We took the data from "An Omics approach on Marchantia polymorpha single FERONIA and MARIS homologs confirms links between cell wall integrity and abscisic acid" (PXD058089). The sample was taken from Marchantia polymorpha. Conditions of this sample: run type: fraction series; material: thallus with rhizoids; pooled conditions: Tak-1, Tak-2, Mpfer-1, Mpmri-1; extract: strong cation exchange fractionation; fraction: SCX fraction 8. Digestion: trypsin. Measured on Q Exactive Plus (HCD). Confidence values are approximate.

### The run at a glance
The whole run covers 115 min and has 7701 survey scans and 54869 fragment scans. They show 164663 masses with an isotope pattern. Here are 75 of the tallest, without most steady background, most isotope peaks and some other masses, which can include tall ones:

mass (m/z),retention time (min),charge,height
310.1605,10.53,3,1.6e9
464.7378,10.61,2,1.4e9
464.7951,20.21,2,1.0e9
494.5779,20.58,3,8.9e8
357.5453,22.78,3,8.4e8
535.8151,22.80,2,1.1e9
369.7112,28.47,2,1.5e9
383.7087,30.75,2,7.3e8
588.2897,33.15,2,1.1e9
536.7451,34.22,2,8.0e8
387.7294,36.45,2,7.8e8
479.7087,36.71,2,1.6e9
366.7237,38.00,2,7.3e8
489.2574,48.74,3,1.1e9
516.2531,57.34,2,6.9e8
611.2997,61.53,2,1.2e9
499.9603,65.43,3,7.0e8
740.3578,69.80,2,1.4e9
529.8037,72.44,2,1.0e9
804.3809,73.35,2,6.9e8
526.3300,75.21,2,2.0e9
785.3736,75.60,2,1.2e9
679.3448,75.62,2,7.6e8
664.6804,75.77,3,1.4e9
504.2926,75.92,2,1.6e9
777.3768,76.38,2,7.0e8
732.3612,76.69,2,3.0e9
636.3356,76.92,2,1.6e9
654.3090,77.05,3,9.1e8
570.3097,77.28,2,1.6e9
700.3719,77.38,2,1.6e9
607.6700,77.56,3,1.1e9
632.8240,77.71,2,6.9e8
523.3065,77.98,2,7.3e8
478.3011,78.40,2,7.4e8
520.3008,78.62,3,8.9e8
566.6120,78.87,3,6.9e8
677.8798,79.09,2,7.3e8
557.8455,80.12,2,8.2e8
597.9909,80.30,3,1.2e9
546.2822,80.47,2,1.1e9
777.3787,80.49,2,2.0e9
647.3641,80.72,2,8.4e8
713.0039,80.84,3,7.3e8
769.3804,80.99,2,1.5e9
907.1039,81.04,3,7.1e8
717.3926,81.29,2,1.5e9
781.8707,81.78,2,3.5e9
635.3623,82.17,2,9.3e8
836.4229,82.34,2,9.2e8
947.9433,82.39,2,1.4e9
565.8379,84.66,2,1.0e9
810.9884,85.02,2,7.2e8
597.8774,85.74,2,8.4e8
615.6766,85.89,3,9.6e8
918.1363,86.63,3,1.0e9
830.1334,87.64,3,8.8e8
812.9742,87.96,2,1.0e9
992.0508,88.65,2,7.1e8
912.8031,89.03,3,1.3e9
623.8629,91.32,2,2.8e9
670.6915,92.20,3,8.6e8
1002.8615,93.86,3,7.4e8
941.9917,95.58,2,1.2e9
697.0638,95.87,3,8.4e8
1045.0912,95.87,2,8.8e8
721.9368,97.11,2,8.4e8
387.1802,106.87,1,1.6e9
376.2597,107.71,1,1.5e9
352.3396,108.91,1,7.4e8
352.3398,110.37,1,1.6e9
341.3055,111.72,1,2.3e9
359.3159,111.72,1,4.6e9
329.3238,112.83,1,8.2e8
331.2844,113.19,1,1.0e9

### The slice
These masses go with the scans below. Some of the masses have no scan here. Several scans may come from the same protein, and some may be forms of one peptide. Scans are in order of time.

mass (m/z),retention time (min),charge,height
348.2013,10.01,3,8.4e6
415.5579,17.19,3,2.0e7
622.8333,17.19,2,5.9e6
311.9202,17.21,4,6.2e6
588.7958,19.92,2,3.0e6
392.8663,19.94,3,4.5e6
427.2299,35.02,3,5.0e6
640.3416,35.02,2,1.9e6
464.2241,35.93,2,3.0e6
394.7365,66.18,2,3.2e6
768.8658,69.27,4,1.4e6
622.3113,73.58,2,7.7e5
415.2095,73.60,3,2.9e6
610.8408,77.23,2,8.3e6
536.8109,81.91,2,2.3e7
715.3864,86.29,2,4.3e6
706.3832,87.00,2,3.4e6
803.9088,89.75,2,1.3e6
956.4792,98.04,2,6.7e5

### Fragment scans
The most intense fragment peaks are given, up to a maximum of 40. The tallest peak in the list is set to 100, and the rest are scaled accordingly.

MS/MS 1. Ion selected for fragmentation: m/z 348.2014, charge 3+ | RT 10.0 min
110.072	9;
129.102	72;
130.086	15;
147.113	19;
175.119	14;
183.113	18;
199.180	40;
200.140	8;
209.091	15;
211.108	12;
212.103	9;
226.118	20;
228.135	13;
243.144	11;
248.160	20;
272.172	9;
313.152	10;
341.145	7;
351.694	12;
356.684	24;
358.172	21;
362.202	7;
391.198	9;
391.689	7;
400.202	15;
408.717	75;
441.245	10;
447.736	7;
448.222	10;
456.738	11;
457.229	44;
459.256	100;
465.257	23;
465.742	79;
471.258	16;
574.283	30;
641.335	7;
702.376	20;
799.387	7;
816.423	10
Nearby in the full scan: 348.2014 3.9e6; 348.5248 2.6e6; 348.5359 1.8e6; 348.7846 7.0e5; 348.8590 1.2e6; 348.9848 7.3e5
Fragment assignments:
- y1 +K, 147.11
- y2 +T, 248.16
- y3 +N, 362.20
- y4 +P, 459.26
- y5 +D, 574.28
- y6 +K, 702.38
- y6 2+, 351.69
- y7 +N, 816.42
- y7 2+, 408.72
- y8 2+ +L, 465.26
- y1-H2O, 129.10
- y1-NH3, 130.09
- y4-H2O, 441.25
- y7-NH3, 799.39
- y7-NH3 2+, 400.20
- y8-NH3 2+, 456.74
- a2, 199.18
- internal LN-CO, 200.14
- internal PN, 212.10
- internal LN, 228.14
- internal NK, 243.14
- internal PNT, 313.15
- internal NKD, 358.17
- internal LNKD, 471.26
Leading candidate: ILNKDPNTK
Posterior probability: 0.99

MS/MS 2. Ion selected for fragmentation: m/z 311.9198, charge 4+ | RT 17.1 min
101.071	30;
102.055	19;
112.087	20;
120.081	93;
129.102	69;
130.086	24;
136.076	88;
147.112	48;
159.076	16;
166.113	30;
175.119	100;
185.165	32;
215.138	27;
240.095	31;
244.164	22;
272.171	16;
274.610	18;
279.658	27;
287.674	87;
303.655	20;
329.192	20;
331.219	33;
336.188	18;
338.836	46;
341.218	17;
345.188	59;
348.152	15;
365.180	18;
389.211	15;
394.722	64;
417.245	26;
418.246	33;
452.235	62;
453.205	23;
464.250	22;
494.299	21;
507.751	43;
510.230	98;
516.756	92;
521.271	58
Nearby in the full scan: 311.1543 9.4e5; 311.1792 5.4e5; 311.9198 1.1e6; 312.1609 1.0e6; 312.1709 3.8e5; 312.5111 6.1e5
Fragment assignments:
- y1 +R, 175.12
- y2 +R, 331.22
- y2 2+, 166.11
- y4 2+ +KD, 287.67
- y5 2+ +D, 345.19
- y6 2+ +V, 394.72
- y7 2+ +D, 452.24
- y8 2+ +E, 516.76
- y8-H2O 2+, 507.75
- a2, 185.17
- imm E, 102.06
- imm R-NH3, 112.09
Leading candidate: VIEDVDKDRR
Posterior probability: 0.99

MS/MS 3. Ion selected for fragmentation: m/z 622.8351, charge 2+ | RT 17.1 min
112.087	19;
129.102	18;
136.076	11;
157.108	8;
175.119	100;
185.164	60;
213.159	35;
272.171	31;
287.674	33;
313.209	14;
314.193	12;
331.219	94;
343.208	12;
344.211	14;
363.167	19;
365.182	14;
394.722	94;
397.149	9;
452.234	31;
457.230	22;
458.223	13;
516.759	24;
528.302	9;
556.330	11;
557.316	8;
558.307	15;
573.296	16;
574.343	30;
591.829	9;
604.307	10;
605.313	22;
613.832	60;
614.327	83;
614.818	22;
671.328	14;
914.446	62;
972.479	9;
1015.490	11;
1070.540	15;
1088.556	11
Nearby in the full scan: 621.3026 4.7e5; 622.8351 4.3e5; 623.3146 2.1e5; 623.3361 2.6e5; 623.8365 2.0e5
Same neutral mass as scan 2, at another charge and at about the same time. Recurring here: that scan's y1, y2, y6 2+, y7 2+ and y8 2+.
Fragment assignments:
- y1 +R, 175.12
- y2 +R, 331.22
- y4 +KD, 574.34
- y6 2+ +VD, 394.72
- y7 2+ +D, 452.23
- y8 2+ +E, 516.76
- y9 2+ +I, 573.30
- b2 +VI, 213.16
- b4 +ED, 457.23
- b6 +VD, 671.33
- b8 +KD, 914.45
- b9 +R, 1070.54
- y1-H2O, 157.11
- y2-H2O, 313.21
- y2-NH3, 314.19
- y4-H2O, 556.33
- y4-NH3, 557.32
- y8-NH3, 1015.49
- a2, 185.16
- p-H2O 2+, 613.83
- p-NH3 2+, 614.33
- internal DVDK, 458.22
- imm R-NH3, 112.09
Leading candidate: VIEDVDKDRR
Posterior probability: 0.99

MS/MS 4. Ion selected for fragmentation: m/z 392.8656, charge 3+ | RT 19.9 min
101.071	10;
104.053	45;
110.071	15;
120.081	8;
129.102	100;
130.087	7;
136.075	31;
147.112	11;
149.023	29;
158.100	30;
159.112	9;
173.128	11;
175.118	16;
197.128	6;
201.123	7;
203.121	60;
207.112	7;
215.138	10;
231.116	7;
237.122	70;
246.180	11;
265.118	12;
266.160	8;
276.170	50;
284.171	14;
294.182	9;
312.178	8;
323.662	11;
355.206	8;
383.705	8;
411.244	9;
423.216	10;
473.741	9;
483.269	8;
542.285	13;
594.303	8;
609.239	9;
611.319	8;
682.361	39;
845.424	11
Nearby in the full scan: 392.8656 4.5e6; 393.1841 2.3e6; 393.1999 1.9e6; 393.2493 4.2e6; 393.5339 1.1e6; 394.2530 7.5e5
Fragment assignments:
- y1 +K, 147.11
- y2 +H, 284.17
- y3 +A, 355.21
- y4 +Q, 483.27
- y5 +Q, 611.32
- y6 +A, 682.36
- y7 +Y, 845.42
- y7 2+, 423.22
- y8 2+ +T, 473.74
- b2 +MV, 231.12
- y1-H2O, 129.10
- y1-NH3, 130.09
- y2-H2O, 266.16
- y5-NH3, 594.30
- a2, 203.12
- imm Q, 101.07
- imm M, 104.05
- imm H, 110.07
- imm Y, 136.08
Leading candidate: MVTYAQQAHK
Posterior probability: 0.99

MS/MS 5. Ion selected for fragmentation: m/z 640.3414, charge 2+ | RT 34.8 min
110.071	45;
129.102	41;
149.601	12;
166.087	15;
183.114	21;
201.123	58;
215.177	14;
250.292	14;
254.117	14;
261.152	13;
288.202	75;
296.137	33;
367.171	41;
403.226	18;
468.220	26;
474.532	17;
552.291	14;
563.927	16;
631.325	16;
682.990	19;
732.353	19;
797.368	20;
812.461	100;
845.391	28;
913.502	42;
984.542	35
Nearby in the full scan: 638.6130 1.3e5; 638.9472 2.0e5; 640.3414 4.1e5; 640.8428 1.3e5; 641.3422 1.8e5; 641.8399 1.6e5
Fragment assignments:
- y2 +IR, 288.20
- y3 +D, 403.23
- y7, 812.46
- y8 +T, 913.50
- y9 +A, 984.54
- b3 +GTH, 296.14
- b4 +A, 367.17
- b5 +T, 468.22
- y10-H2O 2+, 552.29
- p-H2O 2+, 631.33
- imm H, 110.07
Leading candidate: GTHATPLAQDIR
Posterior probability: 0.90

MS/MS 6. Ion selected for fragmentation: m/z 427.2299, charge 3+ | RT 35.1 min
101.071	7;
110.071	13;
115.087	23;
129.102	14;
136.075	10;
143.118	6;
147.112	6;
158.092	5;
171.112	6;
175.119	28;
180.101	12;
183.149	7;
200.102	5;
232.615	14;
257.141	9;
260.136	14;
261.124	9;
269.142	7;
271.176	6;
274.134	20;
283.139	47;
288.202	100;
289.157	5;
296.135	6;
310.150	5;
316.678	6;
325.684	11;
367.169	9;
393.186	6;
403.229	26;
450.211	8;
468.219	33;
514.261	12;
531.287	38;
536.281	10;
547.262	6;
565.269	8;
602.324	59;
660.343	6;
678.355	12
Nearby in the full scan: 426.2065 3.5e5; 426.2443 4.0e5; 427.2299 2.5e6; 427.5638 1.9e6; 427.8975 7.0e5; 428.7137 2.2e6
Same neutral mass as scan 5, in a different charge state and at about the same time. Recurring here: that scan's b3, b4, b5, y2 and y3.
Fragment assignments:
- y1 +R, 175.12
- y2 +I, 288.20
- y3 +D, 403.23
- y4 +Q, 531.29
- y5 +A, 602.32
- b3 +GTH, 296.14
- b4 +A, 367.17
- b5 +T, 468.22
- b6 +P, 565.27
- b6 2+, 283.14
- b7 +L, 678.36
- y1-NH3, 158.09
- y2-NH3, 271.18
- y4-NH3, 514.26
- y4-H2O 2+, 257.14
- b5-H2O, 450.21
- b6-H2O, 547.26
- b6-H2O 2+, 274.13
- b7-H2O, 660.34
- internal AQ, 200.10
- internal THA, 310.15
- imm Q, 101.07
- imm H, 110.07
Leading candidate: GTHATPLAQDIR
Posterior probability: 0.99

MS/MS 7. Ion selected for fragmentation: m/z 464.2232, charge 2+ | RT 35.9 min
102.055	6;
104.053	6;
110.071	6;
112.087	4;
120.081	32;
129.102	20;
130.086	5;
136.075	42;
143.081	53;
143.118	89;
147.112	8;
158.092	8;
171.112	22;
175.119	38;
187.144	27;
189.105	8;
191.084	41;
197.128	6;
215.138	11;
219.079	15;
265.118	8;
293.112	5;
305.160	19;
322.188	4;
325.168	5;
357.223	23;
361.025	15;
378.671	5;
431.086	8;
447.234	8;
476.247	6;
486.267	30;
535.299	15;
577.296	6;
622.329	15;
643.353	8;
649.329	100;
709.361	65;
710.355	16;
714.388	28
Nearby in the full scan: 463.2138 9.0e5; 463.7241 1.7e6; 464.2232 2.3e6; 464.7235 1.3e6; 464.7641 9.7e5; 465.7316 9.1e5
Fragment assignments:
- y1 +R, 175.12
- y2 +F, 322.19
- y5 +GGV, 535.30
- y6 +S, 622.33
- y7 +S, 709.36
- b2 +SM, 219.08
- y1-NH3, 158.09
- y2-NH3, 305.16
- a2, 191.08
- imm M, 104.05
- imm R-NH3, 112.09
- imm F, 120.08
Leading candidate: SMSSGGVFR
Posterior probability: 0.99

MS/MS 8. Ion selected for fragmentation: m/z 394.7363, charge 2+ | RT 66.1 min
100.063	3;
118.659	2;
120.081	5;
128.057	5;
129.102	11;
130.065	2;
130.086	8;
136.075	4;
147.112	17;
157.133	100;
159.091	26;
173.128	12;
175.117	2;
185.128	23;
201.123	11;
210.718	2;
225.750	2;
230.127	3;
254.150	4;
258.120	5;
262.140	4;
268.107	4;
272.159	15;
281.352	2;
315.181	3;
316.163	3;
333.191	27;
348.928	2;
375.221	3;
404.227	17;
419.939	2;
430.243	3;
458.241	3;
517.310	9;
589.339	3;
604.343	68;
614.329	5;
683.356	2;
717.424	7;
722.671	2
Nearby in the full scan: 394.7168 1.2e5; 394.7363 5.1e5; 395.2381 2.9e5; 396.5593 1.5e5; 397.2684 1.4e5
Fragment assignments:
- y1 +K, 147.11
- y2 +W, 333.19
- y3 +A, 404.23
- y4 +L, 517.31
- y5 +S, 604.34
- y6 +L, 717.42
- b2 +AL, 185.13
- b3 +S, 272.16
- y1-H2O, 129.10
- y1-NH3, 130.09
- y2-H2O, 315.18
- y2-NH3, 316.16
- b3-H2O, 254.15
- a2, 157.13
- internal LS-CO, 173.13
- internal LS, 201.12
- internal AW-CO, 230.13
- internal AW, 258.12
- internal SLAW, 458.24
- imm W, 159.09
Leading candidate: ALSLAWK
Posterior probability: 0.99

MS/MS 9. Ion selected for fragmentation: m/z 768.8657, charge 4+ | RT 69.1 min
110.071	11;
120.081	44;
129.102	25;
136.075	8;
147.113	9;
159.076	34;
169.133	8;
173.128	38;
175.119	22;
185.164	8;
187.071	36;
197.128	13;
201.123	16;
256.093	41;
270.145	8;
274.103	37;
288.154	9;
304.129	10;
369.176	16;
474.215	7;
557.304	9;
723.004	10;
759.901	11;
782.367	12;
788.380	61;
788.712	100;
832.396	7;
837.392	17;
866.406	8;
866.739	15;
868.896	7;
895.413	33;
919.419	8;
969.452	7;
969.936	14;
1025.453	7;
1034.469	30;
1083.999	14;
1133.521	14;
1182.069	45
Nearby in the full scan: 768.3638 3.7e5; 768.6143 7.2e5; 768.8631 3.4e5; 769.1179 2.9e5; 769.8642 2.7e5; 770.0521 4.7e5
Fragment assignments:
- y1 +R, 175.12
- y7, 832.40
- y8 +H, 969.45
- y14 2+, 868.90
- y15 2+ +T, 919.42
- y16 2+ +T, 969.94
- y17 2+ +E, 1034.47
- y18 2+ +V, 1084.00
- y18 3+, 723.00
- y19 2+ +V, 1133.52
- y20 2+ +P, 1182.07
- y20 3+, 788.38
- y21 3+ +F, 837.39
- y22 3+ +S, 866.41
- y23 3+ +S, 895.41
- b2 +DA, 187.07
- b3 +S, 274.10
- b5 +IS, 474.22
- y17-H2O 2+, 1025.45
- b3-H2O, 256.09
- b4-H2O, 369.18
- a2, 159.08
- internal PV-CO, 169.13
- internal SI-CO, 173.13
- internal PV, 197.13
- internal SI, 201.12
- internal SIS-H2O, 270.15
- internal SIS, 288.15
- imm H, 110.07
- imm F, 120.08
- y20 3+ M+1, 788.71
- y22 3+ M+1, 866.74
Leading candidate: DASISSFPVVETTHKDNIC(cam)HTVEC(cam)PAR via the M+2 peak
Posterior probability: 0.99

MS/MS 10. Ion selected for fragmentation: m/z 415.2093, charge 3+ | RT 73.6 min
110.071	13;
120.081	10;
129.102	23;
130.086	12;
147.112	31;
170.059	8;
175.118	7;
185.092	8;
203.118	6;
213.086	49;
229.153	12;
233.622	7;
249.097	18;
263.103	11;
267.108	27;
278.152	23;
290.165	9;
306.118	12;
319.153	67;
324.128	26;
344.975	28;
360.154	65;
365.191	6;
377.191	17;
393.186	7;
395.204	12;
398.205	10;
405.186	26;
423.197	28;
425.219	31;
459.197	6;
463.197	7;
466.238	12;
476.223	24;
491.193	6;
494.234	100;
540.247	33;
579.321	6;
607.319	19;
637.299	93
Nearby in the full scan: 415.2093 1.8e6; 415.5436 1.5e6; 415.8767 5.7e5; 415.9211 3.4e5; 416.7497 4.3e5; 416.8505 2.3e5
Fragment assignments:
- y1 +K, 147.11
- y2 +M, 278.15
- y3 +F, 425.22
- y4 +D, 540.25
- y5 +P, 637.30
- y5 2+, 319.15
- b2 +EH, 267.11
- b3 +G, 324.13
- b4 +V, 423.20
- b5 +A, 494.23
- b6 +L, 607.32
- y1-H2O, 129.10
- y1-NH3, 130.09
- b2-H2O, 249.10
- b3-H2O, 306.12
- b4-H2O, 405.19
- b5-H2O, 476.22
- a4, 395.20
- a5, 466.24
- a6, 579.32
- internal PD-CO, 185.09
- internal PD, 213.09
- internal DF, 263.10
- internal PDF, 360.15
- internal HGVA, 365.19
- internal PDFM, 491.19
- imm H, 110.07
- imm F, 120.08
Leading candidate: EHGVALPDFMK
Posterior probability: 0.99

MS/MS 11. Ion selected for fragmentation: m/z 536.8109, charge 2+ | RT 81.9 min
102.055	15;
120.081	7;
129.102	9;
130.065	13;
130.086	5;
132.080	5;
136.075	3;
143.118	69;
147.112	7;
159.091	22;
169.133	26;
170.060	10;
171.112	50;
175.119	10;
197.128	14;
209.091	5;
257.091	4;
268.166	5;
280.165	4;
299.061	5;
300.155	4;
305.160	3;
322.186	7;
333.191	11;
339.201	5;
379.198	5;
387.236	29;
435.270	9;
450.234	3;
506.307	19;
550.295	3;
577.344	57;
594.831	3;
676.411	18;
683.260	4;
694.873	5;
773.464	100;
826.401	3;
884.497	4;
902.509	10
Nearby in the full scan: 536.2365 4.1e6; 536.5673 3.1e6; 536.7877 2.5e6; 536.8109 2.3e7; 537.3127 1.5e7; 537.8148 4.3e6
Fragment assignments:
- y1 +R, 175.12
- y2 +F, 322.19
- y3 +I, 435.27
- y4 +A, 506.31
- y5 +A, 577.34
- y6 +V, 676.41
- y7 +P, 773.46
- y7 2+, 387.24
- y8 +E, 902.51
- b2 +GL, 171.11
- b3 +E, 300.16
- y2-NH3, 305.16
- y8-H2O, 884.50
- b4-H2O, 379.20
- a2, 143.12
- internal PV-CO, 169.13
- internal PV, 197.13
- internal PVA, 268.17
- internal PVAA, 339.20
- imm E, 102.06
- imm F, 120.08
Leading candidate: GLEPVAAIFR
Posterior probability: 0.99

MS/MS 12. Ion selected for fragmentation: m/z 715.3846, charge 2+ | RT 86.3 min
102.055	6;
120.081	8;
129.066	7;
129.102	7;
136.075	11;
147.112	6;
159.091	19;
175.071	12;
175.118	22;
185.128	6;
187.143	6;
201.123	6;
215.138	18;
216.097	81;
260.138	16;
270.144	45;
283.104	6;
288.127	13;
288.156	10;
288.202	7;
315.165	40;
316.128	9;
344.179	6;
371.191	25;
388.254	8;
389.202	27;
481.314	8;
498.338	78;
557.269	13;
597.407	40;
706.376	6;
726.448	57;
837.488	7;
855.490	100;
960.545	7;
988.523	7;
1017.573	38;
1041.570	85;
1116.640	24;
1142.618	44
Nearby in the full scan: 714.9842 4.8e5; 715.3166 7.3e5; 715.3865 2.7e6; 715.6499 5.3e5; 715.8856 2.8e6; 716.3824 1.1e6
Fragment assignments:
- y1 +R, 175.12
- y2 +L, 288.20
- y4 +PI, 498.34
- y5 +V, 597.41
- y6 +E, 726.45
- y7 +E, 855.49
- y8 +W, 1041.57
- y9 +T, 1142.62
- b2 +SS, 175.07
- b3 +L, 288.16
- b4 +T, 389.20
- y4-NH3, 481.31
- y7-H2O, 837.49
- b3-H2O, 270.14
- b4-H2O, 371.19
- b5-H2O, 557.27
- p-H2O 2+, 706.38
- internal LT-CO, 187.14
- internal SL, 201.12
- internal LT, 215.14
- internal WE, 316.13
- imm E, 102.06
- imm W, 159.09
Leading candidate: SSLTWEEVPILR
Posterior probability: 0.99

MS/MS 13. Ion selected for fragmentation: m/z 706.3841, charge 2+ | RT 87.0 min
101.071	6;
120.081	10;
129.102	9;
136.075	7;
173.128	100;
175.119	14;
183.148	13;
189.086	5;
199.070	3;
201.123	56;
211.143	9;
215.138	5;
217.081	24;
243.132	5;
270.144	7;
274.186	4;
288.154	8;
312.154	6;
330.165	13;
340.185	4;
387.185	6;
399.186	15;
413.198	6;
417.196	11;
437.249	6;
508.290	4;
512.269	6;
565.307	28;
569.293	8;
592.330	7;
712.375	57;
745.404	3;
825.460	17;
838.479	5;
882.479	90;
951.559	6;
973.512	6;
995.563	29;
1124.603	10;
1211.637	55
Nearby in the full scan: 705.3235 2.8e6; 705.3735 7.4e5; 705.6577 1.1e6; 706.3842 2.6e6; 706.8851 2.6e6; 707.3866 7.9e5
Fragment assignments:
- y1 +R, 175.12
- y2 +V, 274.19
- y3 +Y, 437.25
- y4 +A, 508.29
- y5 +G, 565.31
- y6 +F, 712.38
- y7 +I, 825.46
- y8 +G, 882.48
- y9 +L, 995.56
- y10 +E, 1124.60
- y11 +S, 1211.64
- b2 +TV, 201.12
- b3 +S, 288.15
- b4 +E, 417.20
- b3-H2O, 270.14
- b4-H2O, 399.19
- b5-H2O, 512.27
- b6-H2O, 569.29
- a2, 173.13
- internal SE-CO, 189.09
- internal SE-H2O, 199.07
- internal EL-CO, 215.14
- internal SE, 217.08
- internal EL, 243.13
- internal SEL-H2O, 312.15
- internal SEL, 330.17
- internal SELG, 387.19
- imm F, 120.08
- imm Y, 136.08
Leading candidate: TVSELGIFGAYVR
Posterior probability: 0.99

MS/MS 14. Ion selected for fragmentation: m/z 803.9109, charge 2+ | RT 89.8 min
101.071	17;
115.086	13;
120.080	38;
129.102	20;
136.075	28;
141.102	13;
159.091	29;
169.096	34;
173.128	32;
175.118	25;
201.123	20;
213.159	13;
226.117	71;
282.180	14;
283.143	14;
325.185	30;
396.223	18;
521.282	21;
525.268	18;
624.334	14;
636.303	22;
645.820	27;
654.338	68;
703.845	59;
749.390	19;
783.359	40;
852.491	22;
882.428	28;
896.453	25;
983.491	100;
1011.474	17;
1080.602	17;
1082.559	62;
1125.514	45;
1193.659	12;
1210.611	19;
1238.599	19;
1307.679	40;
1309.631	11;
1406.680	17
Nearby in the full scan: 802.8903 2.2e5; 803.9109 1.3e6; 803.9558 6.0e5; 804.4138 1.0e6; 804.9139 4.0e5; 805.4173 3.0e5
Fragment assignments:
- y1 +R, 175.12
- y6, 783.36
- y7 +V, 882.43
- y8 +E, 1011.47
- y9 +N, 1125.51
- y10 +L, 1238.60
- y11 +A, 1309.63
- y12 +P, 1406.68
- y12 2+, 703.85
- b2 +SL, 201.12
- a2, 173.13
- internal LPA, 282.18
- internal PALN, 396.22
- imm F, 120.08
Leading candidate: SLPALNEVGLMC(cam)FR
Posterior probability: 0.98
Further peaks fit a co-eluting peptide: ADLPQVSFIDAFQR [z=2] - y4 521.28, b5 525.27, b6 624.33, y5 636.30, y6 749.39, y7 896.45, y8 983.49, y9 1082.56, y10 1210.61

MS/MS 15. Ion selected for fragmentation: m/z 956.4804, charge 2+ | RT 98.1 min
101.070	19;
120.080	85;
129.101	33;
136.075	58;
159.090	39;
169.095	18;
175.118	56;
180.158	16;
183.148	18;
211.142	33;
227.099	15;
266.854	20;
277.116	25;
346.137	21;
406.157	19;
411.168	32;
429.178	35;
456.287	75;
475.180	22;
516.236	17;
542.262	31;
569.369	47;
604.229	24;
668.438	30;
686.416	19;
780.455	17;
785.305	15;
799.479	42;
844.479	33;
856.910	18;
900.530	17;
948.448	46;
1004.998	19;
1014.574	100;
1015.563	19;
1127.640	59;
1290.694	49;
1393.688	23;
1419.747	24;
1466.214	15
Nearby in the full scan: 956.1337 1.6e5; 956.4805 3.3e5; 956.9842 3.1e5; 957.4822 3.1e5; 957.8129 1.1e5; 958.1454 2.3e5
Fragment assignments:
- y1 +R, 175.12
- y4 +PAL, 456.29
- y5 +L, 569.37
- y6 +V, 668.44
- y7 +M, 799.48
- y8 +T, 900.53
- y9 +N, 1014.57
- y10 +I, 1127.64
- y11 +Y, 1290.69
- y12 +E, 1419.75
- b6, 785.31
- b3-H2O, 346.14
- b4-H2O, 475.18
- b5-H2O, 604.23
- internal PA, 169.10
- internal LP-CO, 183.15
- internal LP, 211.14
- internal FE, 277.12
- internal FEE, 406.16
- imm F, 120.08
- imm Y, 136.08
Leading candidate: ESFEEYINTMVLPALR
Posterior probability: 0.98

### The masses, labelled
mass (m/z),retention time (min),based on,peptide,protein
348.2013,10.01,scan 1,ILNKDPNTK,Cullin-1 (A0A2R6XJA2)
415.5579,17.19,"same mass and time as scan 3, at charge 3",VIEDVDKDRR,Cullin-1 (A0A2R6XJA2)
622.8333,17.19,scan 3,VIEDVDKDRR,Cullin-1 (A0A2R6XJA2)
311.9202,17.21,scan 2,VIEDVDKDRR,Cullin-1 (A0A2R6XJA2)
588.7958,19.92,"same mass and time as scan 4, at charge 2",MVTYAQQAHK,phosphoribosylaminoimidazole carboxylase (A0A176VEU2)
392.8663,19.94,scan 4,MVTYAQQAHK,phosphoribosylaminoimidazole carboxylase (A0A176VEU2)
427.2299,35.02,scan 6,GTHATPLAQDIR,DUF1350 domain-containing protein (A0A176WAJ6)
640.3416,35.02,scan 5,GTHATPLAQDIR,DUF1350 domain-containing protein (A0A176WAJ6)
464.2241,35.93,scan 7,SMSSGGVFR,DUF1350 domain-containing protein (A0A176WAJ6)
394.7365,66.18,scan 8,ALSLAWK,glutathione synthase (A0A176WJ53)
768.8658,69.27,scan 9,DASISSFPVVETTHKDNIC(cam)HTVEC(cam)PAR via the M+2 peak,phosphoribosylaminoimidazole carboxylase (A0A176VEU2)
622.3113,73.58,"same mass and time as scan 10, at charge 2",EHGVALPDFMK,phosphoribosylaminoimidazole carboxylase (A0A176VEU2)
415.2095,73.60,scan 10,EHGVALPDFMK,phosphoribosylaminoimidazole carboxylase (A0A176VEU2)
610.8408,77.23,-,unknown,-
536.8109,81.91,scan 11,GLEPVAAIFR,Cullin-1 (A0A2R6XJA2)
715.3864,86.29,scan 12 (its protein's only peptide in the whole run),SSLTWEEVPILR,Uncharacterized protein (A0A176VXA2) (rests on one peptide)
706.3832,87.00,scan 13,TVSELGIFGAYVR,glutathione synthase (A0A176WJ53)
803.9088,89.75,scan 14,SLPALNEVGLMC(cam)FR,Cullin-1 (A0A2R6XJA2)
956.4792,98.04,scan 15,ESFEEYINTMVLPALR,Cullin-1 (A0A2R6XJA2)

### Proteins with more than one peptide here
- Scans 1, 2, 3, 11, 14 and 15: 5 peptides of Cullin-1 (MARPO_0012s0104, A0A2R6XJA2). These scans cover residues 72-87, 128-141, 300-309, 626-634 and 668-677 of its 745 residues.
- Scans 4, 9 and 10: 3 peptides of phosphoribosylaminoimidazole carboxylase (AXG93_2062s1180, A0A176VEU2). These scans cover residues 219-229, 305-331 and 556-565 of its 679 residues.
- Scans 5, 6 and 7: 2 peptides of DUF1350 domain-containing protein (AXG93_3884s1080, A0A176WAJ6). These scans cover residues 362-370 and 376-387 of its 532 residues.
- Scans 8 and 13: 2 peptides of glutathione synthase (AXG93_399s1130, A0A176WJ53). These scans cover residues 406-412 and 638-650 of its 690 residues.